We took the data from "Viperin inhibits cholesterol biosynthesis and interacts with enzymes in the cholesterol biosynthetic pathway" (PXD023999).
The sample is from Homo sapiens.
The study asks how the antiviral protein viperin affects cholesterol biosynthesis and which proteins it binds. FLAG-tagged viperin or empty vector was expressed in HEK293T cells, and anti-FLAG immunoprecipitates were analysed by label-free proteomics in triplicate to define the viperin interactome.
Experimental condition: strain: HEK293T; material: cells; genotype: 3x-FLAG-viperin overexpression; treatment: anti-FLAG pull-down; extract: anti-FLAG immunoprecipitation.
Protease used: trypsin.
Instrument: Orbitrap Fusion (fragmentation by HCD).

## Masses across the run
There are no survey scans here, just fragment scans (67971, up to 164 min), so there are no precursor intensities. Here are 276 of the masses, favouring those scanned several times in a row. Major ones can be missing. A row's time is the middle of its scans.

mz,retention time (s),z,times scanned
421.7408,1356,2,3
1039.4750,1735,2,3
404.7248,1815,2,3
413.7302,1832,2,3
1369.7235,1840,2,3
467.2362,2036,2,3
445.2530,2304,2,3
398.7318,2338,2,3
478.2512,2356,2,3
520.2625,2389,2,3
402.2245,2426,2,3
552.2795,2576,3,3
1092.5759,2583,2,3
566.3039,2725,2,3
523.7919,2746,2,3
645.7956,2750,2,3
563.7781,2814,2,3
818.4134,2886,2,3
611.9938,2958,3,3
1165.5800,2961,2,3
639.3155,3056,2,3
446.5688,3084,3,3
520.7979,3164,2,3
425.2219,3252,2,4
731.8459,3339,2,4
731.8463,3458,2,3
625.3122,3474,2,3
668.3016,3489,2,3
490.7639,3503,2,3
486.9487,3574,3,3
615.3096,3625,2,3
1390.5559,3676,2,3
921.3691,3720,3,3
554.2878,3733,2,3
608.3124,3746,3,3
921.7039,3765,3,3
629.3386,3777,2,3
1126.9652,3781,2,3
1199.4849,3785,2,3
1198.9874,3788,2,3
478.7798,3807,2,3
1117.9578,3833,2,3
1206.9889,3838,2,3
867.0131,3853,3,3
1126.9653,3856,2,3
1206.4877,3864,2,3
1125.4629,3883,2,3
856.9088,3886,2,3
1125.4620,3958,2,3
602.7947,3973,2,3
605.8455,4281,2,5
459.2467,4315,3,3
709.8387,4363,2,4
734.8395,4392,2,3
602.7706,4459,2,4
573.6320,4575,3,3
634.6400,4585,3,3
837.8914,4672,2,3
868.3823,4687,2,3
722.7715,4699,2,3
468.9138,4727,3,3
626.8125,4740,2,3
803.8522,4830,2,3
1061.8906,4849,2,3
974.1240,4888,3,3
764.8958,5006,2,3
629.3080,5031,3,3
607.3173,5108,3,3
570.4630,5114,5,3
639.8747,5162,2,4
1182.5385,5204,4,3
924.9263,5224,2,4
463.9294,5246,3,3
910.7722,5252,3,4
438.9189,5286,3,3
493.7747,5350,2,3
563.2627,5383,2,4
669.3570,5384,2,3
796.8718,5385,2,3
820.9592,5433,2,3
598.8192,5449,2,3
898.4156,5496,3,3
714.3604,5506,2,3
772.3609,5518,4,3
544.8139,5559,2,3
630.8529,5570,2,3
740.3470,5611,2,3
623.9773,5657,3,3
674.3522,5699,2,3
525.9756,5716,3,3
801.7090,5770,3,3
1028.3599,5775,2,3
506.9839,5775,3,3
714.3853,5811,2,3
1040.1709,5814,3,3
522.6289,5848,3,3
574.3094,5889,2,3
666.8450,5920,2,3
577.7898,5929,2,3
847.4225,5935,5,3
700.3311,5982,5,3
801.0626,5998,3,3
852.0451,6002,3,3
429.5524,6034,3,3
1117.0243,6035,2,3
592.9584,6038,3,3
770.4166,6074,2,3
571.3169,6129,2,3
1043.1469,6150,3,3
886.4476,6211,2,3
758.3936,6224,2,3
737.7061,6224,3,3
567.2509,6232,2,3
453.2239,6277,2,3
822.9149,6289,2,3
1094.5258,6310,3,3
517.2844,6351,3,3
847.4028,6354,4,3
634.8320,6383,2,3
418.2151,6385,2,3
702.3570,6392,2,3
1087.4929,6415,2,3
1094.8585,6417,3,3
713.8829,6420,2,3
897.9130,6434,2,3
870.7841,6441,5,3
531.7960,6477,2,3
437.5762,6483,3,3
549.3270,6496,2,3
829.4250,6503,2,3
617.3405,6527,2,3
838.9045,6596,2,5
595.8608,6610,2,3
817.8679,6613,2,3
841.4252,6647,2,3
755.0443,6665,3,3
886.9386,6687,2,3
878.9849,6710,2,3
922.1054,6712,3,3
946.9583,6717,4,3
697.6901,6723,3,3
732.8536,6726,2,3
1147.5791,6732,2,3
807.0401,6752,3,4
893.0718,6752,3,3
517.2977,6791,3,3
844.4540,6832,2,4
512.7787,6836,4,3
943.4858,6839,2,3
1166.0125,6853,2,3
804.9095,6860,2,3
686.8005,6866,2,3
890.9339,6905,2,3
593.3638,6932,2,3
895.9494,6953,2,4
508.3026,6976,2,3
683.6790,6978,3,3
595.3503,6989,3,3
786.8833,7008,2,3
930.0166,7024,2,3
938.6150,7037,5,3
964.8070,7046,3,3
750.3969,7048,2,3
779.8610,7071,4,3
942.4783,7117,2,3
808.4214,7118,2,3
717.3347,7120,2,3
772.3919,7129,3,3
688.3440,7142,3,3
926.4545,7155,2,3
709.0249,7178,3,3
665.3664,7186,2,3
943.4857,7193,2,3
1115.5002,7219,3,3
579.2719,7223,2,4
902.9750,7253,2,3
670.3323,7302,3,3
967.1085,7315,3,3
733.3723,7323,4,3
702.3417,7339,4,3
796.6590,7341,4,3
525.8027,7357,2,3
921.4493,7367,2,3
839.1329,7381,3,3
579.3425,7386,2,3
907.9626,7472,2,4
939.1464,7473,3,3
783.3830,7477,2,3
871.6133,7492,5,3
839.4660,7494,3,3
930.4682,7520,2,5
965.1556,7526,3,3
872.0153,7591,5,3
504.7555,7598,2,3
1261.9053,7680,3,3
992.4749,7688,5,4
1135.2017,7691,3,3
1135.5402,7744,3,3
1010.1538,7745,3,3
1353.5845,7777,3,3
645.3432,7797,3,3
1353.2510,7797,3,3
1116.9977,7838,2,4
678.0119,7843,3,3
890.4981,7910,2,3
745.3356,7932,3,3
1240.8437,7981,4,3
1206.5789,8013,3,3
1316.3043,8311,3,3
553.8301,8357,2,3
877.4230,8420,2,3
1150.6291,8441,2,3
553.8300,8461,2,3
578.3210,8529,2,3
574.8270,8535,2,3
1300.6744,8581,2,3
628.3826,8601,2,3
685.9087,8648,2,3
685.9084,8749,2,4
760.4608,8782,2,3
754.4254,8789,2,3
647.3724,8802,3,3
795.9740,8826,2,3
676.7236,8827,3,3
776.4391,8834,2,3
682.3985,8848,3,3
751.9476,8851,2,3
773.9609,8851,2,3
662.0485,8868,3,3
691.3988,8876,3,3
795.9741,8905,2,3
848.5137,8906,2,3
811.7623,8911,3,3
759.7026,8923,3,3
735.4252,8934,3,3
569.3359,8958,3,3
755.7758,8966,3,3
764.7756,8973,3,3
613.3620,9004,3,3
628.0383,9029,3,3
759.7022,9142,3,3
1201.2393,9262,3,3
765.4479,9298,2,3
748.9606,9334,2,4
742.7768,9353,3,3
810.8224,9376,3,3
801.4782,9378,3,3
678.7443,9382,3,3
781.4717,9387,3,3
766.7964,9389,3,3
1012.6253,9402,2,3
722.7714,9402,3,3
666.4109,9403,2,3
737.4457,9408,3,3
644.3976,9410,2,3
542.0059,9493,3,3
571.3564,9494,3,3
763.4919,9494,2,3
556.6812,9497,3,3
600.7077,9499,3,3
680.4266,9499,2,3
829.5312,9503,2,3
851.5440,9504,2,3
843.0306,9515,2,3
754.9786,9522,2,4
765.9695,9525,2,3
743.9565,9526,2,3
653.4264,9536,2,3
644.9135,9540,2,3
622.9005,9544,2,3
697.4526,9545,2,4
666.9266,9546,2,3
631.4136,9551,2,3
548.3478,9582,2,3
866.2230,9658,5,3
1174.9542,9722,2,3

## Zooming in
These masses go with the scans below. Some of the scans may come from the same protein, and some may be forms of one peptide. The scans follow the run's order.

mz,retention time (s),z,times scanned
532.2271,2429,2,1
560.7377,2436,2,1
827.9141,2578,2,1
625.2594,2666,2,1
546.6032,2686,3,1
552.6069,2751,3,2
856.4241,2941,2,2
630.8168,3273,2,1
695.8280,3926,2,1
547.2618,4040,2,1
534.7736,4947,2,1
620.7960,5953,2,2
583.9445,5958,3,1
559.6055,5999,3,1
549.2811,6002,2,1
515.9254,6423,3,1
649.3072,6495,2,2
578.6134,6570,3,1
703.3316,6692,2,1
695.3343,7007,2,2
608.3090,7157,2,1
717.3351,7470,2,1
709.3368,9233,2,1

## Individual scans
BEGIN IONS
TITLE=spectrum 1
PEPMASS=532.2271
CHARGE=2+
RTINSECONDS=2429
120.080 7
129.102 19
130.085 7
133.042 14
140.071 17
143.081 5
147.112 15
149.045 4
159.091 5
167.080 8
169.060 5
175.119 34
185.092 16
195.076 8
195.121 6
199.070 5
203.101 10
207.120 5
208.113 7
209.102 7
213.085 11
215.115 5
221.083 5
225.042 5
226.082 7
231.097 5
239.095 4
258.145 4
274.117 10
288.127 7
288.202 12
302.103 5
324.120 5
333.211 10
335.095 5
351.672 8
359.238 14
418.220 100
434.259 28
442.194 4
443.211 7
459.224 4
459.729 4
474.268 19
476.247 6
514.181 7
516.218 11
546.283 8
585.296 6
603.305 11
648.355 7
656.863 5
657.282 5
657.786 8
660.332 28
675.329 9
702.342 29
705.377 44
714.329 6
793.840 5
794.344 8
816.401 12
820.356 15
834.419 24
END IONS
ID: ENC[Carbamidomethyl]GEDALR, almost certain
From: S-adenosylmethionine-dependent nucleotide dehydratase RSAD2 (RSAD2, Q8WXG1)
Annotated peaks:
- 133.04: immonium C(cam)
- 175.12: y1
- 226.08: b2-H2O
- 288.20: y2
- 359.24: y3
- 474.27: y4
- 585.30: y5-H2O
- 603.31: y5
- 660.33: y6
- 820.36: y7

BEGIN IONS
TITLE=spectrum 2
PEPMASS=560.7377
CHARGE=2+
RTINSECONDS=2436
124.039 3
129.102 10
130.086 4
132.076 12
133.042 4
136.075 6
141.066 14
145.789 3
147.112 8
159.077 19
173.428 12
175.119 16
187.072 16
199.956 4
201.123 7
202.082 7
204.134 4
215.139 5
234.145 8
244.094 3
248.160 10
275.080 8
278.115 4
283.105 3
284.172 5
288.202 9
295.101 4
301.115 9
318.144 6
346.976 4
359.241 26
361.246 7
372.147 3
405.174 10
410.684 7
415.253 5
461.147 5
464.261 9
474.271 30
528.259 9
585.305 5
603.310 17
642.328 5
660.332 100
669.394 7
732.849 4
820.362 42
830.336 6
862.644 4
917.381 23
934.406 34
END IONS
Relative to scan 1, this peptide measures about 57.02 Da heavier. Recurring here: that scan's y1, y2, y3, y4, y5, y6 and y7.
ID: GENC[Carbamidomethyl]GEDALR, almost certain
From: S-adenosylmethionine-dependent nucleotide dehydratase RSAD2 (RSAD2, Q8WXG1)
Annotated peaks:
- 133.04: immonium C(cam)
- 159.08: a2
- 175.12: y1
- 187.07: b2
- 244.09: internal EN
- 275.08: internal NC[Carbamidomethyl]
- 283.11: b3-H2O
- 288.20: y2
- 301.12: b3
- 359.24: y3
- 410.68: y7(2+)
- 461.15: b4
- 474.27: y4
- 585.31: y5-H2O
- 603.31: y5
- 660.33: y6
- 820.36: y7
- 917.38: y8-NH3
- 934.41: y8

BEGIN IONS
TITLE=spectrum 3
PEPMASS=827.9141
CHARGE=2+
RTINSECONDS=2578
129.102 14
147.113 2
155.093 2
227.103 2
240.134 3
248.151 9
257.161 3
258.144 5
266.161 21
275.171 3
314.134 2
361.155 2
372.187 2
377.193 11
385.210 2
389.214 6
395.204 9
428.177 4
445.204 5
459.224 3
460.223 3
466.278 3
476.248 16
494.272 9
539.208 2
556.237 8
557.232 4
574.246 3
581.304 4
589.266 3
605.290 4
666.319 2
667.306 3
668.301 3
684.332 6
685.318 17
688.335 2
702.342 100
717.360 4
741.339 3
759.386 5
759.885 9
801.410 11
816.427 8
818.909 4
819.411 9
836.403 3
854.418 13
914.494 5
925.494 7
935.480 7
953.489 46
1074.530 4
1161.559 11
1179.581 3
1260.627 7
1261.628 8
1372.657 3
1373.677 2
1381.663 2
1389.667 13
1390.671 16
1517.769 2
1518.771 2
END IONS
ID: HKEVSC[Carbamidomethyl]LVPESNQK, almost certain
From: S-adenosylmethionine-dependent nucleotide dehydratase RSAD2 (RSAD2, Q8WXG1)
Annotated peaks:
- 129.10: y1-H2O
- 147.11: y1
- 227.10: internal PE
- 248.15: b2-H2O
- 257.16: y2-H2O
- 258.14: y2-NH3
- 266.16: b2
- 275.17: y2
- 314.13: internal PES
- 361.16: internal SC[Carbamidomethyl]L
- 372.19: y3-NH3
- 377.19: b3-H2O
- 389.21: y3
- 395.20: b3
- 428.18: internal PESN
- 459.22: y4-NH3
- 460.22: internal VSC[Carbamidomethyl]L
- 466.28: a4
- 476.25: y4
- 494.27: b4
- 556.24: internal PESNQ
- 581.30: b5
- 605.29: y5
- 684.33: y6-H2O
- 685.32: y6-NH3
- 702.34: y6
- 741.34: b6
- 759.39: y13(2+)
- 759.89: y13(2+) 13C
- 801.41: y7
- 818.91: parent-H2O(2+)
- 836.40: b7-H2O
- 854.42: b7
- 914.49: y8
- 925.49: a8
- 935.48: b8-H2O
- 953.49: b8
- 1074.53: y9
- 1161.56: y10
- 1179.58: b10
- 1260.63: y11
- 1261.63: y11 13C
- 1389.67: y12
- 1390.67: y12 13C
- 1517.77: y13
- 1518.77: y13 13C

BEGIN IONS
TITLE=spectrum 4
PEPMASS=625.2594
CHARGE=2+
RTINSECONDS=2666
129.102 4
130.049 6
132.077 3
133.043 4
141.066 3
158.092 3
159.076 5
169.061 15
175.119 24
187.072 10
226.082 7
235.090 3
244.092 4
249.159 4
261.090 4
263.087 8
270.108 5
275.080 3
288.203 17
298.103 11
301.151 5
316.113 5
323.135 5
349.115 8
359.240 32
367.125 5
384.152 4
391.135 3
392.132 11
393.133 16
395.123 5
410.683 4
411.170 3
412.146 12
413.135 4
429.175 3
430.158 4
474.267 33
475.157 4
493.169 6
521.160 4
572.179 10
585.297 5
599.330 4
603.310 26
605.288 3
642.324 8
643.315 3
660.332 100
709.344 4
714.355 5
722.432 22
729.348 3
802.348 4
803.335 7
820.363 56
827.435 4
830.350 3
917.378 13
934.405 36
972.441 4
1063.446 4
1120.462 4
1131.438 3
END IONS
Against scan 2, the neutral mass is about 129.04 Da heavier. Shared peaks include that scan's y2, y3, y4, y5, y6, y7, y7(2+) and y8. Shifted by that mass: scan 2's b2 to 316.11 (b3 here), b3 to 430.16 (b4 here).
ID: EGENC[Carbamidomethyl]GEDALR, almost certain
From: S-adenosylmethionine-dependent nucleotide dehydratase RSAD2 (RSAD2, Q8WXG1)
Annotated peaks:
- 133.04: immonium C(cam)
- 158.09: y1-NH3
- 159.08: a2
- 169.06: b2-H2O
- 175.12: y1
- 187.07: b2
- 226.08: internal EN-H2O
- 244.09: internal EN
- 275.08: internal NC[Carbamidomethyl]
- 288.20: y2
- 298.10: b3-H2O
- 316.11: b3
- 359.24: y3
- 410.68: y7(2+)
- 412.15: b4-H2O
- 413.14: b4-NH3
- 430.16: b4
- 474.27: y4
- 572.18: b5-H2O
- 585.30: y5-H2O
- 603.31: y5
- 642.32: y6-H2O
- 660.33: y6
- 802.35: y7-H2O
- 803.34: y7-NH3
- 820.36: y7
- 917.38: y8-NH3
- 934.41: y8
- 1063.45: y9
- 1120.46: y10

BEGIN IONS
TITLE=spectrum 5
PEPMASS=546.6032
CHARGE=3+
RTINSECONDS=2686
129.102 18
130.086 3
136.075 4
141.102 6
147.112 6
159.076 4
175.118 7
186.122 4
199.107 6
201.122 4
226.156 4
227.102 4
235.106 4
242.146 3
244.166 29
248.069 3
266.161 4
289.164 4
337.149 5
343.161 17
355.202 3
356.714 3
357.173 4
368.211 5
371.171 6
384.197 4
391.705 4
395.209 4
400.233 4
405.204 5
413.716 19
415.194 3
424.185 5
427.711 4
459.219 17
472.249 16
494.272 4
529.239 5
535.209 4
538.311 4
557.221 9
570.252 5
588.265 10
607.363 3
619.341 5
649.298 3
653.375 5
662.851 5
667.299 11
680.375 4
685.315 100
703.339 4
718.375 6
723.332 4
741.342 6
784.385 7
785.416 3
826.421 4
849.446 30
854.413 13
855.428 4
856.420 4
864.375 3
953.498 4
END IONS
ID: HKEVSC[Carbamidomethyl]LVPESN[Ammonia-loss]QK, about even; or HKEVSC[Carbamidomethyl]LVPESNQ[Ammonia-loss]K, less likely
From: S-adenosylmethionine-dependent nucleotide dehydratase RSAD2 (RSAD2, Q8WXG1), if the peptide is right
Annotated peaks for the first candidate:
- 129.10: y1-H2O
- 130.09: y1-NH3
- 147.11: y1
- 199.11: internal PE-CO
- 227.10: internal PE
- 248.07: internal SC[Carbamidomethyl]
- 266.16: b2
- 343.16: y6(2+)
- 371.17: b6(2+)
- 395.21: b3
- 427.71: b7(2+)
- 459.22: y4
- 494.27: b4
- 570.25: y5-H2O
- 588.27: y5
- 667.30: y6-H2O
- 685.32: y6
- 723.33: b6-H2O
- 741.34: b6
- 784.39: y7
- 826.42: a7
- 854.41: b7
- 953.50: b8

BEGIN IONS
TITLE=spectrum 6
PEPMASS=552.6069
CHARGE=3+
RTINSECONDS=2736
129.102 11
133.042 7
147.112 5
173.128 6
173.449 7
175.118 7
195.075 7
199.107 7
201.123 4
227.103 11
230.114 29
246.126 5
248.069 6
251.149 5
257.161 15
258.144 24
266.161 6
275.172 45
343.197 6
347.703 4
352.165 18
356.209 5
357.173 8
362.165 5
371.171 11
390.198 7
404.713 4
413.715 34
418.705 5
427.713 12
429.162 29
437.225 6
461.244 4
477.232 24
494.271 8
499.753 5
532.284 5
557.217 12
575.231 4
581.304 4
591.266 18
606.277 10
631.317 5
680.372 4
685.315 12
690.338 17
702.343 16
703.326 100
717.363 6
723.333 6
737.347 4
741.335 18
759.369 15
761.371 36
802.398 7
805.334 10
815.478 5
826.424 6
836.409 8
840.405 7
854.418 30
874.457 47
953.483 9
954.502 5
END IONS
Relative to scan 3, this peptide measures about 0.99 Da heavier. Recurring here: scan 3's b2, b4, b5, b6, b7, b8, y1 and y2. Moved by the same mass: that scan's y3 to 390.20, y4 to 477.23, y5 to 606.28, y6 to 703.33, y7 to 802.40.
ID: HKEVSC[Carbamidomethyl]LVPESN[Deamidated]QK, almost certain
From: S-adenosylmethionine-dependent nucleotide dehydratase RSAD2 (RSAD2, Q8WXG1)
Annotated peaks:
- 129.10: y1-H2O
- 133.04: immonium C(cam)
- 147.11: y1
- 199.11: internal PE-CO
- 227.10: internal PE
- 230.11: y4-H2O(2+)
- 248.07: internal SC[Carbamidomethyl]
- 257.16: y2-H2O
- 258.14: y2-NH3
- 266.16: b2
- 275.17: y2
- 352.17: y6(2+)
- 362.17: b6-H2O(2+)
- 371.17: b6(2+)
- 390.20: y3
- 418.71: b7-H2O(2+)
- 427.71: b7(2+)
- 429.16: internal PESN[Deamidated]
- 477.23: y4
- 494.27: b4
- 557.22: internal PESN[Deamidated]Q
- 581.30: b5
- 606.28: y5
- 685.32: y6-H2O
- 703.33: y6
- 723.33: b6-H2O
- 741.34: b6
- 802.40: y7
- 826.42: a7
- 836.41: b7-H2O
- 854.42: b7
- 953.48: b8

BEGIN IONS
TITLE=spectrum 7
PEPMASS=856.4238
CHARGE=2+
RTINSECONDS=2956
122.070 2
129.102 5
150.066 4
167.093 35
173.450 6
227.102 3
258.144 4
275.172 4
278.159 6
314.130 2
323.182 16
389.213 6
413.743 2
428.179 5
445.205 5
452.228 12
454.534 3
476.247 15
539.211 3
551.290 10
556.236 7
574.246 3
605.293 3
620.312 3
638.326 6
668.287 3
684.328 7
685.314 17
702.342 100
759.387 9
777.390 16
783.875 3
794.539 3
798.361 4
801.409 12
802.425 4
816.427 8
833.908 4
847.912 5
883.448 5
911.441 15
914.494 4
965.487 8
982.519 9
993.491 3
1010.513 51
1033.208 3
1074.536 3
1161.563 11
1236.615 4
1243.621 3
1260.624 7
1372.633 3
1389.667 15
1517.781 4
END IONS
Against scan 3, this peptide measures about 57.02 Da heavier. Recurring here: scan 3's y7, y8, y9, y10, y11, y12, y13 and y13(2+). Moved by the same mass: scan 3's b2 to 323.18, b3 to 452.23, b4 to 551.29, b5 to 638.33, b6 to 798.36.
ID: [Carbamidomethyl]-HKEVSC[Carbamidomethyl]LVPESNQK, highly likely
From: S-adenosylmethionine-dependent nucleotide dehydratase RSAD2 (RSAD2, Q8WXG1)
Annotated peaks:
- 129.10: y1-H2O
- 167.09: a1
- 227.10: internal PE
- 258.14: y2-NH3
- 275.17: y2
- 323.18: b2
- 389.21: y3
- 428.18: internal PESN
- 452.23: b3
- 476.25: y4
- 551.29: b4
- 556.24: internal PESNQ
- 605.29: y5
- 620.31: b5-H2O
- 638.33: b5
- 684.33: y6-H2O
- 685.31: y6-NH3
- 702.34: y6
- 759.39: y13(2+)
- 798.36: b6
- 801.41: y7
- 847.91: parent-NH3(2+)
- 883.45: a7
- 911.44: b7
- 914.49: y8
- 982.52: a8
- 993.49: b8-NH3
- 1010.51: b8
- 1074.54: y9
- 1161.56: y10
- 1236.62: b10
- 1243.62: y11-NH3
- 1260.62: y11
- 1372.63: y12-NH3
- 1389.67: y12
- 1517.78: y13

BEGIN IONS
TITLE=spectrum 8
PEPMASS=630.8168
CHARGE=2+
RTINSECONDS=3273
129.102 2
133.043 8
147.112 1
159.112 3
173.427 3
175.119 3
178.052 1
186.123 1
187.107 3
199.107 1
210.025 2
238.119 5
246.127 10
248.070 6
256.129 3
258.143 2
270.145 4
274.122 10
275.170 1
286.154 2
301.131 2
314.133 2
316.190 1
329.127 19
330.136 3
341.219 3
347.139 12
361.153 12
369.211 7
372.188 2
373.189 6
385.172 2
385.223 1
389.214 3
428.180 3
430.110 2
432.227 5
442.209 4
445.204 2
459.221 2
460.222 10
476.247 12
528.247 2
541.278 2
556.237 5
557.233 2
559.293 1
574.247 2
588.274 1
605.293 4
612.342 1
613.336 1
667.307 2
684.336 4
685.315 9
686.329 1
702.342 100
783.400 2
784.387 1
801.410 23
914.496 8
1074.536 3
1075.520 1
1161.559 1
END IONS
Against scan 3, the neutral mass is about 394.19 Da lighter. The peaks in common include that scan's y3, y4, y5, y6, y7, y8, y9 and y10. Moved by the same mass: scan 3's b5 to 187.11 (b2 here), b6 to 347.14 (b3 here), b7 to 460.22 (b4 here), b8 to 559.29 (b5 here).
ID: VSC[Carbamidomethyl]LVPESNQK, almost certain
From: S-adenosylmethionine-dependent nucleotide dehydratase RSAD2 (RSAD2, Q8WXG1)
Annotated peaks:
- 129.10: y1-H2O
- 133.04: immonium C(cam)
- 147.11: y1
- 159.11: a2
- 187.11: b2
- 246.13: internal C[Carbamidomethyl]L-CO
- 248.07: internal SC[Carbamidomethyl]
- 258.14: y2-NH3
- 274.12: internal C[Carbamidomethyl]L
- 275.17: y2
- 314.13: internal PES
- 329.13: b3-H2O
- 347.14: b3
- 361.15: internal SC[Carbamidomethyl]L
- 372.19: y3-NH3
- 373.19: internal C[Carbamidomethyl]LV
- 389.21: y3
- 428.18: internal PESN
- 432.23: a4
- 442.21: b4-H2O
- 459.22: y4-NH3
- 460.22: b4
- 476.25: y4
- 541.28: b5-H2O
- 556.24: internal PESNQ
- 559.29: b5
- 605.29: y5
- 684.34: y6-H2O
- 685.32: y6-NH3
- 702.34: y6
- 783.40: y7-H2O
- 784.39: y7-NH3
- 801.41: y7
- 914.50: y8
- 1074.54: y9
- 1161.56: y10

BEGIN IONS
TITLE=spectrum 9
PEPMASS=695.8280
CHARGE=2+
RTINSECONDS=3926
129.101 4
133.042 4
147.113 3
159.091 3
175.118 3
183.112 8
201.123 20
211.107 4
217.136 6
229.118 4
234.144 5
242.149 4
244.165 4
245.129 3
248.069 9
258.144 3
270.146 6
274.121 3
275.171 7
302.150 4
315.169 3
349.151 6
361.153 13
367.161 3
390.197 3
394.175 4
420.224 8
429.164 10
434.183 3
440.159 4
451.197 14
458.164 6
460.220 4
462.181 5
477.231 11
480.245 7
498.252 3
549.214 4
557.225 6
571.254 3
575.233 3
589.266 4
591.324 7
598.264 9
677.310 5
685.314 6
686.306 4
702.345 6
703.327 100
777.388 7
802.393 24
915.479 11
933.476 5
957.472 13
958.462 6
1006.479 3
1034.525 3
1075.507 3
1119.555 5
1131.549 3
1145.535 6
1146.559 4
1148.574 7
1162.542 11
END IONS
Compared with scan 6, this peptide measures about 265.16 Da lighter. The peaks in common include scan 6's y1, y2, y3, y4, y6 and y7. Shifted by that mass: that scan's b4 to 229.12 (b2 here), b7 to 589.27 (b5 here).
ID: EVSC[Carbamidomethyl]LVPESN[Deamidated]QK, almost certain
From: S-adenosylmethionine-dependent nucleotide dehydratase RSAD2 (RSAD2, Q8WXG1)
Annotated peaks:
- 129.10: y1-H2O
- 133.04: immonium C(cam)
- 147.11: y1
- 201.12: a2
- 211.11: b2-H2O
- 229.12: b2
- 248.07: internal SC[Carbamidomethyl]
- 258.14: y2-NH3
- 274.12: internal C[Carbamidomethyl]L
- 275.17: y2
- 361.15: internal SC[Carbamidomethyl]L
- 390.20: y3
- 429.16: internal PESN[Deamidated]
- 460.22: internal VSC[Carbamidomethyl]L
- 477.23: y4
- 571.25: b5-H2O
- 589.27: b5
- 685.31: y6-H2O
- 686.31: y6-NH3
- 703.33: y6
- 802.39: y7
- 915.48: y8
- 1075.51: y9
- 1162.54: y10

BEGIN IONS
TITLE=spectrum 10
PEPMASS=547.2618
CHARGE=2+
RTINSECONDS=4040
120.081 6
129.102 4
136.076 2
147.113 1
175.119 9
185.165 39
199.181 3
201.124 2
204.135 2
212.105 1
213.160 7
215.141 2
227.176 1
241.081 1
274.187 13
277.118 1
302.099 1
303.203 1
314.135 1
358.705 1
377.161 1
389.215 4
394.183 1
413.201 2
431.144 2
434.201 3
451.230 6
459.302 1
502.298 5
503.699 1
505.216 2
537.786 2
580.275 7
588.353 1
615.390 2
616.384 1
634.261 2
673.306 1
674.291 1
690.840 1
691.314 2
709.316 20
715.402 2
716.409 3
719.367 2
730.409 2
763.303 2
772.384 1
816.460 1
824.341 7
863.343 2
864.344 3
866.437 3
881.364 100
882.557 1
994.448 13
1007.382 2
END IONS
ID: VIGDEEFER, almost certain
From: S-adenosylmethionine-dependent nucleotide dehydratase RSAD2 (RSAD2, Q8WXG1)
Annotated peaks:
- 120.08: immonium F
- 175.12: y1
- 185.17: a2
- 213.16: b2
- 277.12: internal EF
- 302.10: internal GDE
- 431.14: internal GDEE
- 434.20: y3-NH3
- 451.23: y3
- 580.28: y4
- 709.32: y5
- 824.34: y6
- 864.34: y7-NH3
- 881.36: y7
- 994.45: y8

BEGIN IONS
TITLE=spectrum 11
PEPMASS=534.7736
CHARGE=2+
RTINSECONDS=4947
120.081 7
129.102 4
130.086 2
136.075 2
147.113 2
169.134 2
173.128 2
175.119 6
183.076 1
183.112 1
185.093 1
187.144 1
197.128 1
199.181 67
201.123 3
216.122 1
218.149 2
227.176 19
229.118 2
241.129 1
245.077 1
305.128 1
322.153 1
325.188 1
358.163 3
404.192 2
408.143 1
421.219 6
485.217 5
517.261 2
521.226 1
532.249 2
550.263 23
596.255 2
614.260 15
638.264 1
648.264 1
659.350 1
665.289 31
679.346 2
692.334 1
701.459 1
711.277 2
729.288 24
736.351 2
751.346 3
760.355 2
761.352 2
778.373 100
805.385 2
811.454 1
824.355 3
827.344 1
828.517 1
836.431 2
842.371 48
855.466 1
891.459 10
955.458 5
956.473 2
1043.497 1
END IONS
ID: LILDEYM[Oxidation]R, almost certain
From: S-adenosylmethionine-dependent nucleotide dehydratase RSAD2 (RSAD2, Q8WXG1)
Annotated peaks:
- 136.08: immonium Y
- 175.12: y1
- 199.18: a2
- 201.12: internal LD-CO
- 227.18: b2
- 229.12: internal LD
- 245.08: internal DE
- 305.13: y2-NH3
- 322.15: y2
- 358.16: internal LDE
- 408.14: internal DEY
- 421.22: y3-CH4SO
- 485.22: y3
- 521.23: internal LDEY
- 550.26: y4-CH4SO
- 596.26: y4-H2O
- 614.26: y4
- 665.29: y5-CH4SO
- 711.28: y5-H2O
- 729.29: y5
- 778.37: y6-CH4SO
- 824.36: y6-H2O
- 842.37: y6
- 891.46: y7-CH4SO
- 955.46: y7

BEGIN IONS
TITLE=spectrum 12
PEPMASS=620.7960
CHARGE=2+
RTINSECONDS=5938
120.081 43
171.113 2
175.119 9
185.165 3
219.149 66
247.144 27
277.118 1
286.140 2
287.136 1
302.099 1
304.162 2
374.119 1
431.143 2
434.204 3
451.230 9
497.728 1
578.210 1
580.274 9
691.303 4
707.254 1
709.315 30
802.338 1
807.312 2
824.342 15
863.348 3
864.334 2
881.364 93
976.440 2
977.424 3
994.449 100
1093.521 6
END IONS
Against scan 10, this peptide measures about 147.07 Da heavier. Shared peaks include that scan's y1, y3, y4, y5, y6, y7 and y8.
ID: FVIGDEEFER, almost certain
From: S-adenosylmethionine-dependent nucleotide dehydratase RSAD2 (RSAD2, Q8WXG1)
Annotated peaks:
- 120.08: immonium F
- 171.11: internal IG
- 175.12: y1
- 219.15: a2
- 247.14: b2
- 277.12: internal EF
- 286.14: internal IGD
- 287.14: y2-NH3
- 302.10: internal GDE
- 304.16: y2
- 374.12: internal DEE
- 431.14: internal GDEE
- 434.20: y3-NH3
- 451.23: y3
- 497.73: y8(2+)
- 580.27: y4
- 691.30: y5-H2O
- 709.32: y5
- 807.31: y6-NH3
- 824.34: y6
- 863.35: y7-H2O
- 864.33: y7-NH3
- 881.36: y7
- 976.44: y8-H2O
- 977.42: y8-NH3
- 994.45: y8
- 1093.52: y9

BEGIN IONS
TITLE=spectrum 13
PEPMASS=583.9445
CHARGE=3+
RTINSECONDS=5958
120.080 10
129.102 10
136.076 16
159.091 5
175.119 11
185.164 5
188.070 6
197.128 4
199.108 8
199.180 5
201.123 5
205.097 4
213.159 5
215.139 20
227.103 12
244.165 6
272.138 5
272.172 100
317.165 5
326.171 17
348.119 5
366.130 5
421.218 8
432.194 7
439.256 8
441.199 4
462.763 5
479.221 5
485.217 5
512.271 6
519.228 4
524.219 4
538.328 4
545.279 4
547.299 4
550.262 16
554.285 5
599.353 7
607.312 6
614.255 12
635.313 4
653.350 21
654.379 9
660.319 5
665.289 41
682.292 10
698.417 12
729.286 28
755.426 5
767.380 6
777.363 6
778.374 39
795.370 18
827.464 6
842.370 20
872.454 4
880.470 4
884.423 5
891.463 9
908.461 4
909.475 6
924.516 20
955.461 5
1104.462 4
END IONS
Relative to scan 11, the neutral mass is about 681.28 Da heavier. The peaks in common include that scan's y1, y3, y4, y5, y6 and y7. Moved by the same mass: scan 11's b2 to 908.46 (b7 here).
ID: [Carbamidomethyl]-MKDSYLILDEYM[Oxidation]R, more likely than not
From: S-adenosylmethionine-dependent nucleotide dehydratase RSAD2 (RSAD2, Q8WXG1), if the peptide is right
Annotated peaks:
- 136.08: immonium Y
- 175.12: y1
- 317.17: b2
- 348.12: internal DSY-H2O
- 366.13: internal DSY
- 421.22: y3-CH4SO
- 432.19: b3
- 485.22: y3
- 519.23: b4
- 550.26: y4-CH4SO
- 607.31: y9-H2O(2+)
- 614.26: y4
- 665.29: y5-CH4SO
- 682.29: b5
- 729.29: y5
- 767.38: a6
- 777.36: b6-H2O
- 778.37: y6-CH4SO
- 795.37: b6
- 842.37: y6
- 891.46: y7-CH4SO
- 908.46: b7
- 955.46: y7

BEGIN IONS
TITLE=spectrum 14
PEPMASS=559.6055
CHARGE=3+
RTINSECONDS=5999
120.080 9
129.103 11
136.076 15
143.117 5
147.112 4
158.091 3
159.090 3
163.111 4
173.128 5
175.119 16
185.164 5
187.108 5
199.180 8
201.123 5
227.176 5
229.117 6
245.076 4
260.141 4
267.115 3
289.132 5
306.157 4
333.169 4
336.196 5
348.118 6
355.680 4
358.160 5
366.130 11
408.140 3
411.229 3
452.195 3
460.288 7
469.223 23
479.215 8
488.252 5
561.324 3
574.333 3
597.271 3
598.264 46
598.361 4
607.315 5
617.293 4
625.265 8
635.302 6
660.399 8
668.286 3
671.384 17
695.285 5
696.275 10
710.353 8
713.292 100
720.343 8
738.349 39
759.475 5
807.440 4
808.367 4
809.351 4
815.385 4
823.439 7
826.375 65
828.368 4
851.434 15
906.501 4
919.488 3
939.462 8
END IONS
ID: MKDSYLILDEYMR, almost certain
From: S-adenosylmethionine-dependent nucleotide dehydratase RSAD2 (RSAD2, Q8WXG1)
Annotated peaks:
- 136.08: immonium Y
- 158.09: y1-NH3
- 175.12: y1
- 199.18: internal LI-CO
- 201.12: internal LD-CO
- 227.18: internal LI
- 229.12: internal LD
- 245.08: internal DE
- 260.14: b2
- 289.13: y2-NH3
- 306.16: y2
- 348.12: internal DSY-H2O
- 358.16: internal LDE
- 366.13: internal DSY
- 408.14: internal DEY
- 452.20: y3-NH3
- 469.22: y3
- 479.22: internal DSYL
- 597.27: a5
- 598.26: y4
- 625.27: b5
- 695.29: y5-H2O
- 710.35: a6
- 713.29: y5
- 720.34: b6-H2O
- 738.35: b6
- 808.37: y6-H2O
- 809.35: y6-NH3
- 823.44: a7
- 826.38: y6
- 851.43: b7
- 939.46: y7

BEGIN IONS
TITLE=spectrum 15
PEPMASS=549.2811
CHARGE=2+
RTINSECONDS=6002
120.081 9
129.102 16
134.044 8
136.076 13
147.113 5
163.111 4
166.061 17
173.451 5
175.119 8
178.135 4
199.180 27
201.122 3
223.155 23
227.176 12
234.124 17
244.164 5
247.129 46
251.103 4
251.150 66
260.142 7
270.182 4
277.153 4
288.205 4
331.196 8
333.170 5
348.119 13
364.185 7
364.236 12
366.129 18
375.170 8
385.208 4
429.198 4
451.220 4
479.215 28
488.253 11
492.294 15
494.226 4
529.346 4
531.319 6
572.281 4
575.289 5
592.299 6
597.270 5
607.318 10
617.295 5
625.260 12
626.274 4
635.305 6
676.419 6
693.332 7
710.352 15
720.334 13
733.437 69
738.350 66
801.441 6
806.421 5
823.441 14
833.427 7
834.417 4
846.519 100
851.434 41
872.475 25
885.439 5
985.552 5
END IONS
Against scan 14, this peptide measures about 579.25 Da lighter. Recurring here: that scan's b2, b5, b6 and b7. Shifted by that mass: scan 14's y5 to 134.04 (y1 here), y6 to 247.13 (y2 here).
ID: MKDSYLILD, almost certain
From: S-adenosylmethionine-dependent nucleotide dehydratase RSAD2 (RSAD2, Q8WXG1)
Annotated peaks:
- 134.04: y1
- 136.08: immonium Y
- 247.13: y2
- 260.14: b2
- 348.12: internal DSY-H2O
- 364.19: internal SYL
- 366.13: internal DSY
- 375.17: b3
- 479.22: internal DSYL
- 494.23: internal KDSY
- 597.27: a5
- 625.26: b5
- 710.35: a6
- 720.33: b6-H2O
- 738.35: b6
- 823.44: a7
- 833.43: b7-H2O
- 851.43: b7

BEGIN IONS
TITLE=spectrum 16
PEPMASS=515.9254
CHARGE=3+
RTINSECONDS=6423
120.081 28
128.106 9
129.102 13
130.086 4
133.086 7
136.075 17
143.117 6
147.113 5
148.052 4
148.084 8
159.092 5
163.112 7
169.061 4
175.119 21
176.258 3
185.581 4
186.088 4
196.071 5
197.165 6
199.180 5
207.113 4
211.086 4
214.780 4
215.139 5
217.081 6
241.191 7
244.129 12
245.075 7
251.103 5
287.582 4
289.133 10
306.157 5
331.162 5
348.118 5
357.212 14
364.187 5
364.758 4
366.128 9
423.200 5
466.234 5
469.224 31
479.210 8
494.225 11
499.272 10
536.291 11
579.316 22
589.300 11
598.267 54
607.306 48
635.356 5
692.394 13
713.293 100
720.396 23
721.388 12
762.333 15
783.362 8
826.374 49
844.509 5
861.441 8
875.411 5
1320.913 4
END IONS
Compared with scan 14, this peptide measures about 131.04 Da lighter. Shared peaks include scan 14's y1, y2, y3, y4, y5 and y6. Shifted by that mass: that scan's b5 to 494.23 (b4 here), b6 to 607.31 (b5 here), b7 to 720.40 (b6 here).
ID: KDSYLILDEYMR, almost certain
From: S-adenosylmethionine-dependent nucleotide dehydratase RSAD2 (RSAD2, Q8WXG1)
Annotated peaks:
- 136.08: immonium Y
- 175.12: y1
- 217.08: internal DE-CO
- 244.13: b2
- 245.08: internal DE
- 251.10: internal SY
- 289.13: y2-NH3
- 306.16: y2
- 331.16: b3
- 348.12: internal DSY-H2O
- 364.19: internal SYL
- 366.13: internal DSY
- 466.23: a4
- 469.22: y3
- 494.23: b4
- 579.32: a5
- 589.30: b5-H2O
- 598.27: y4
- 607.31: b5
- 692.39: a6
- 713.29: y5
- 720.40: b6
- 826.37: y6

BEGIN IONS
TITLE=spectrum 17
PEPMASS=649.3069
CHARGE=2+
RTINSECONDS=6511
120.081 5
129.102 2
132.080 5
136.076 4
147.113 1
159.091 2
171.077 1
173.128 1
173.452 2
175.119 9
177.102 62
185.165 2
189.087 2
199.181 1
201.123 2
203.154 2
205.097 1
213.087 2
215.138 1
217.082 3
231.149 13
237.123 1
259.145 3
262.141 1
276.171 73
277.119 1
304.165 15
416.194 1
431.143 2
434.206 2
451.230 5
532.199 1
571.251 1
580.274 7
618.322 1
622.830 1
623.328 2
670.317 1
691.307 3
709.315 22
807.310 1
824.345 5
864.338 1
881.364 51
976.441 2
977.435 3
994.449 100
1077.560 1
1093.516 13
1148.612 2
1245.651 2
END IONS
Relative to scan 12, the neutral mass is about 57.02 Da heavier. Shared peaks include scan 12's y1, y3, y4, y5, y6, y7 and y9. Moved by the same mass: scan 12's b2 to 304.17.
ID: [Carbamidomethyl]-FVIGDEEFER, highly likely
From: S-adenosylmethionine-dependent nucleotide dehydratase RSAD2 (RSAD2, Q8WXG1)
Annotated peaks:
- 120.08: immonium F
- 175.12: y1
- 177.10: a1
- 205.10: b1
- 276.17: a2
- 277.12: internal EF
- 304.17: b2
- 431.14: internal GDEE
- 434.21: y3-NH3
- 451.23: y3
- 580.27: y4
- 691.31: y5-H2O
- 709.32: y5
- 807.31: y6-NH3
- 824.35: y6
- 864.34: y7-NH3
- 881.36: y7
- 976.44: b8-H2O
- 994.45: b8
- 1093.52: y9

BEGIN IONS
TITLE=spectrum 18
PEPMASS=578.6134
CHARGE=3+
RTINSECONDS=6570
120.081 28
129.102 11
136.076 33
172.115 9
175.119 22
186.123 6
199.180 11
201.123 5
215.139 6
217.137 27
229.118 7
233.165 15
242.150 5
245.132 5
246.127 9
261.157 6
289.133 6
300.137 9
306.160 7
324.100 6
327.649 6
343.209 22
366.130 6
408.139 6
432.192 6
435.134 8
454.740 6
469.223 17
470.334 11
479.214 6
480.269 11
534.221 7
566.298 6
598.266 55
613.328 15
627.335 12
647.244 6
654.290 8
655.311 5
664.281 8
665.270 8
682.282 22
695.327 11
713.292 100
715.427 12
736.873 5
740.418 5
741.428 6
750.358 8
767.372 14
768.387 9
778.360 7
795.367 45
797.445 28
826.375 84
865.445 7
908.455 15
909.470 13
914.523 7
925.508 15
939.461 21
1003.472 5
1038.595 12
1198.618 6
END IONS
Relative to scan 14, the neutral mass is about 57.02 Da heavier. The peaks in common include scan 14's y1, y2, y3, y4, y5, y6 and y7. Moved by the same mass: that scan's b5 to 682.28, b6 to 795.37, b7 to 908.46.
ID: [Carbamidomethyl]-MKDSYLILDEYMR, more likely than not
From: S-adenosylmethionine-dependent nucleotide dehydratase RSAD2 (RSAD2, Q8WXG1), if the peptide is right
Annotated peaks:
- 136.08: immonium Y
- 175.12: y1
- 201.12: internal LD-CO
- 229.12: internal LD
- 289.13: y2-NH3
- 300.14: b2-NH3
- 306.16: y2
- 366.13: internal DSY
- 408.14: internal DEY
- 432.19: b3
- 469.22: y3
- 479.21: internal DSYL
- 598.27: y4
- 654.29: a5
- 664.28: b5-H2O
- 682.28: b5
- 713.29: y5
- 767.37: a6
- 795.37: b6
- 826.38: y6
- 908.46: b7
- 939.46: y7

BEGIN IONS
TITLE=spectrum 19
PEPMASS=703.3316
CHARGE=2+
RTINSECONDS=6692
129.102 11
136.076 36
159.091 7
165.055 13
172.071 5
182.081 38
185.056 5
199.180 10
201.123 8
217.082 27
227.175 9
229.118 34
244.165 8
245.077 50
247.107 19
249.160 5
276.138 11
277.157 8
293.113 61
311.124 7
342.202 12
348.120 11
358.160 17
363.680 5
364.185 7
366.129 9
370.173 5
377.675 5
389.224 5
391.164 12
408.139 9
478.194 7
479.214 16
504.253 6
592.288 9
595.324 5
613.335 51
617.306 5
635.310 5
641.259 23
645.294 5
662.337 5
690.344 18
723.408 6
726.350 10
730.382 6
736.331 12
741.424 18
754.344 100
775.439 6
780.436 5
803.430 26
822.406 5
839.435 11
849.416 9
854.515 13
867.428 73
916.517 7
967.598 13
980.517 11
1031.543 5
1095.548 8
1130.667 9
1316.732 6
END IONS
ID: M[Oxidation]KDSYLILDEY, almost certain
From: S-adenosylmethionine-dependent nucleotide dehydratase RSAD2 (RSAD2, Q8WXG1)
Annotated peaks:
- 136.08: immonium Y
- 182.08: y1
- 199.18: internal LI-CO
- 201.12: internal LD-CO
- 217.08: internal DE-CO
- 227.18: internal LI
- 229.12: internal LD
- 245.08: internal DE
- 249.16: internal YL-CO
- 276.14: b2
- 277.16: internal YL
- 293.11: y2-H2O
- 311.12: y2
- 342.20: internal ILD
- 348.12: internal DSY-H2O
- 358.16: internal LDE
- 364.19: internal SYL
- 366.13: internal DSY
- 377.68: b6(2+)
- 391.16: b3
- 408.14: y3-H2O
- 478.19: b4
- 479.21: internal DSYL
- 641.26: b5
- 690.34: b6-CH4SO
- 726.35: a6
- 736.33: b6-H2O
- 754.34: b6
- 803.43: b7-CH4SO
- 839.44: a7
- 849.42: b7-H2O
- 867.43: b7
- 916.52: b8-CH4SO
- 980.52: b8
- 1031.54: b9-CH4SO
- 1095.55: b9

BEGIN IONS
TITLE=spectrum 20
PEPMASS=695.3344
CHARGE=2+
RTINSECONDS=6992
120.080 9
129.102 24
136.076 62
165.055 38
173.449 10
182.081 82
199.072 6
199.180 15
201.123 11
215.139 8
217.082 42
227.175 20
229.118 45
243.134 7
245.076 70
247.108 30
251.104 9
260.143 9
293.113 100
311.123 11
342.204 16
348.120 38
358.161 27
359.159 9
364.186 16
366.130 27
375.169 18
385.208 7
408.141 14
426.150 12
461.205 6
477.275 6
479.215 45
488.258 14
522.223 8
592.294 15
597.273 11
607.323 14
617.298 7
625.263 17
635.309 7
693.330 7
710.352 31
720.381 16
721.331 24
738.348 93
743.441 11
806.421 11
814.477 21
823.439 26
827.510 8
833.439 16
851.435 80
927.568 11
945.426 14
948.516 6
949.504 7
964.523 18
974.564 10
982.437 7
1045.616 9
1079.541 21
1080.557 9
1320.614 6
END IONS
Compared with scan 19, the neutral mass is about 15.99 Da lighter. Recurring here: that scan's y1 and y2. Moved by the same mass: scan 19's b2 to 260.14, b3 to 375.17, b5 to 625.26, b6 to 738.35, b7 to 851.44.
ID: MKDSYLILDEY, almost certain
From: S-adenosylmethionine-dependent nucleotide dehydratase RSAD2 (RSAD2, Q8WXG1)
Annotated peaks:
- 136.08: immonium Y
- 182.08: y1
- 199.18: internal LI-CO
- 201.12: internal LD-CO
- 217.08: internal DE-CO
- 227.18: internal LI
- 229.12: internal LD
- 245.08: internal DE
- 251.10: internal SY
- 260.14: b2
- 293.11: y2-H2O
- 311.12: y2
- 342.20: internal ILD
- 348.12: internal DSY-H2O
- 358.16: internal LDE
- 364.19: internal SYL
- 366.13: internal DSY
- 375.17: b3
- 408.14: y3-H2O
- 426.15: y3
- 479.22: internal DSYL
- 597.27: a5
- 625.26: b5
- 710.35: a6
- 721.33: b6-NH3
- 738.35: b6
- 823.44: a7
- 851.44: b7
- 964.52: b8
- 1079.54: b9

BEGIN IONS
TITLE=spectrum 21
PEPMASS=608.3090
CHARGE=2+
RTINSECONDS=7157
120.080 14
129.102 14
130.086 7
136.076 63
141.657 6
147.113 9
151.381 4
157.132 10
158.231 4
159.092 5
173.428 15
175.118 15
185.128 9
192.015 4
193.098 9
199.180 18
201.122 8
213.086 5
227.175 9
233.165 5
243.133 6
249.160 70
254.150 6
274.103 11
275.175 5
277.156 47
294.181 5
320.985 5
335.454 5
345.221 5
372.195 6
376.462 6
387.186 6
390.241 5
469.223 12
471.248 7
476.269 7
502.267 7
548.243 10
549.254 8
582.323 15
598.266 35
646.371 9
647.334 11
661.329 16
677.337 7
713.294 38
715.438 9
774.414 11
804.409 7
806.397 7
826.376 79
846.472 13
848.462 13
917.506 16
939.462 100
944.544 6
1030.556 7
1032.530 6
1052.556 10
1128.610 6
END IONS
Relative to scan 16, this peptide measures about 330.15 Da lighter. Shared peaks include scan 16's y1, y3, y4, y5 and y6. Moved by the same mass: scan 16's b5 to 277.16 (b2 here), b6 to 390.24 (b3 here).
ID: YLILDEYMR, almost certain
From: S-adenosylmethionine-dependent nucleotide dehydratase RSAD2 (RSAD2, Q8WXG1)
Annotated peaks:
- 136.08: immonium Y
- 175.12: y1
- 199.18: internal LI-CO
- 227.18: internal LI
- 249.16: a2
- 277.16: b2
- 390.24: b3
- 469.22: y3
- 471.25: internal ILDE
- 598.27: y4
- 713.29: y5
- 826.38: y6
- 939.46: y7
- 1052.56: y8

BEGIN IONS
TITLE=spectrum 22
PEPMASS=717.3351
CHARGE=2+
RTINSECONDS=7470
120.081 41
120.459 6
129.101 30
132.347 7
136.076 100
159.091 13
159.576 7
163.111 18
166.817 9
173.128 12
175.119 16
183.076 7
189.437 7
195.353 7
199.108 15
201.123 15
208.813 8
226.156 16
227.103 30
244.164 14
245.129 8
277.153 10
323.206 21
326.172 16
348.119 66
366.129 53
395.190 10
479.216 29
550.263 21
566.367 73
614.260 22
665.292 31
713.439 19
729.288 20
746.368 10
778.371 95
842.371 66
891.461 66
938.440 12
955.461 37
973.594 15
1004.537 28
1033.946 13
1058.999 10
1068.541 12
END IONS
Relative to scan 11, this peptide measures about 365.12 Da heavier. Shared peaks include that scan's y1, y4, y5, y6 and y7.
ID: DSYLILDEYM[Oxidation]R, almost certain
From: S-adenosylmethionine-dependent nucleotide dehydratase RSAD2 (RSAD2, Q8WXG1)
Annotated peaks:
- 136.08: immonium Y
- 175.12: y1
- 348.12: b3-H2O
- 366.13: b3
- 479.22: b4
- 550.26: y4-CH4SO
- 614.26: y4
- 665.29: y5-CH4SO
- 729.29: y5
- 778.37: y6-CH4SO
- 842.37: y6
- 891.46: y7-CH4SO
- 938.44: y7-NH3
- 955.46: y7
- 1004.54: y8-CH4SO
- 1068.54: y8

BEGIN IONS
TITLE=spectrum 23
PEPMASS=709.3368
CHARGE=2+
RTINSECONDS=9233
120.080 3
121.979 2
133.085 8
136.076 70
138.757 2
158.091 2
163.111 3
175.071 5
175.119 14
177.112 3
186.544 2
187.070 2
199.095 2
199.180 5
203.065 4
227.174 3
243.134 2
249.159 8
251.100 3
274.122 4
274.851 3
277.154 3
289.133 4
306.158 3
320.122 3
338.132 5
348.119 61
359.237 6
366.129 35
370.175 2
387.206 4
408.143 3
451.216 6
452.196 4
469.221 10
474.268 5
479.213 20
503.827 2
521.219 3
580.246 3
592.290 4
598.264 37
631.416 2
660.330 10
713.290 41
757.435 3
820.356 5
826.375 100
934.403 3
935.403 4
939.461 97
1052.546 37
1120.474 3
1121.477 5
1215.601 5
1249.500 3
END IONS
Against scan 22, the neutral mass is about 16.00 Da lighter. The peaks in common include scan 22's b3, b4 and y1. Shifted by that mass: that scan's y4 to 598.26, y5 to 713.29, y6 to 826.38, y7 to 939.46, y8 to 1052.55.
ID: DSYLILDEYMR, almost certain
From: S-adenosylmethionine-dependent nucleotide dehydratase RSAD2 (RSAD2, Q8WXG1)
Annotated peaks:
- 136.08: immonium Y
- 158.09: y1-NH3
- 175.07: a2
- 175.12: y1
- 199.18: internal LI-CO
- 203.07: b2
- 227.17: internal LI
- 249.16: internal YL-CO
- 251.10: internal SY
- 277.15: internal YL
- 289.13: y2-NH3
- 306.16: y2
- 338.13: a3
- 348.12: b3-H2O
- 366.13: b3
- 451.22: a4
- 452.20: y3-NH3
- 469.22: y3
- 479.21: b4
- 521.22: internal LDEY
- 592.29: b5
- 598.26: y4
- 713.29: y5
- 826.38: y6
- 939.46: y7
- 1052.55: y8
- 1215.60: y9
Probably mixed in: VFQC[Carbamidomethyl]LLIEGENC[Carbamidomethyl]GEDALR, 3+, precursor 708.33. Ions: y3 359.24, y4 474.27, y6 660.33, y7 820.36, y8 934.40, y11 1249.50

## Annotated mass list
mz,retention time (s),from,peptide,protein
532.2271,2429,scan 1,ENC[Carbamidomethyl]GEDALR,RSAD2
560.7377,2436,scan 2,GENC[Carbamidomethyl]GEDALR,RSAD2
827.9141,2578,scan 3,HKEVSC[Carbamidomethyl]LVPESNQK,RSAD2
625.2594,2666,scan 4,EGENC[Carbamidomethyl]GEDALR,RSAD2
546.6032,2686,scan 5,HKEVSC[Carbamidomethyl]LVPESN[Ammonia-loss]QK (only a guess),"RSAD2, if the peptide is right"
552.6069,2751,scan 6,HKEVSC[Carbamidomethyl]LVPESN[Deamidated]QK,RSAD2
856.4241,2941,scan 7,[Carbamidomethyl]-HKEVSC[Carbamidomethyl]LVPESNQK,RSAD2
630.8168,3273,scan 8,VSC[Carbamidomethyl]LVPESNQK,RSAD2
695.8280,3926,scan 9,EVSC[Carbamidomethyl]LVPESN[Deamidated]QK,RSAD2
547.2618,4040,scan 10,VIGDEEFER,RSAD2
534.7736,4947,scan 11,LILDEYM[Oxidation]R,RSAD2
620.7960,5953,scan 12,FVIGDEEFER,RSAD2
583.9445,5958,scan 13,[Carbamidomethyl]-MKDSYLILDEYM[Oxidation]R (uncertain),"RSAD2, if the peptide is right"
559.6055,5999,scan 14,MKDSYLILDEYMR,RSAD2
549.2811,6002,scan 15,MKDSYLILD,RSAD2
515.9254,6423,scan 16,KDSYLILDEYMR,RSAD2
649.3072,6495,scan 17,[Carbamidomethyl]-FVIGDEEFER,RSAD2
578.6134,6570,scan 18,[Carbamidomethyl]-MKDSYLILDEYMR (uncertain),"RSAD2, if the peptide is right"
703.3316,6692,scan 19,M[Oxidation]KDSYLILDEY,RSAD2
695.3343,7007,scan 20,MKDSYLILDEY,RSAD2
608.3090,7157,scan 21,YLILDEYMR,RSAD2
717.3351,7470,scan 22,DSYLILDEYM[Oxidation]R,RSAD2
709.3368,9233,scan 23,DSYLILDEYMR,RSAD2

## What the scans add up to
- Scans 1, 2, 3, 4, 6, 7, 8, 9, 10, 11, 12, 14, 15, 16, 17, 19, 20, 21, 22 and 23: 15 peptides of S-adenosylmethionine-dependent nucleotide dehydratase RSAD2 (RSAD2, Q8WXG1). These scans cover residues 254-264, 269-278 and 283-309 of its 361 residues. Scans 5, 13 and 18 may belong here too.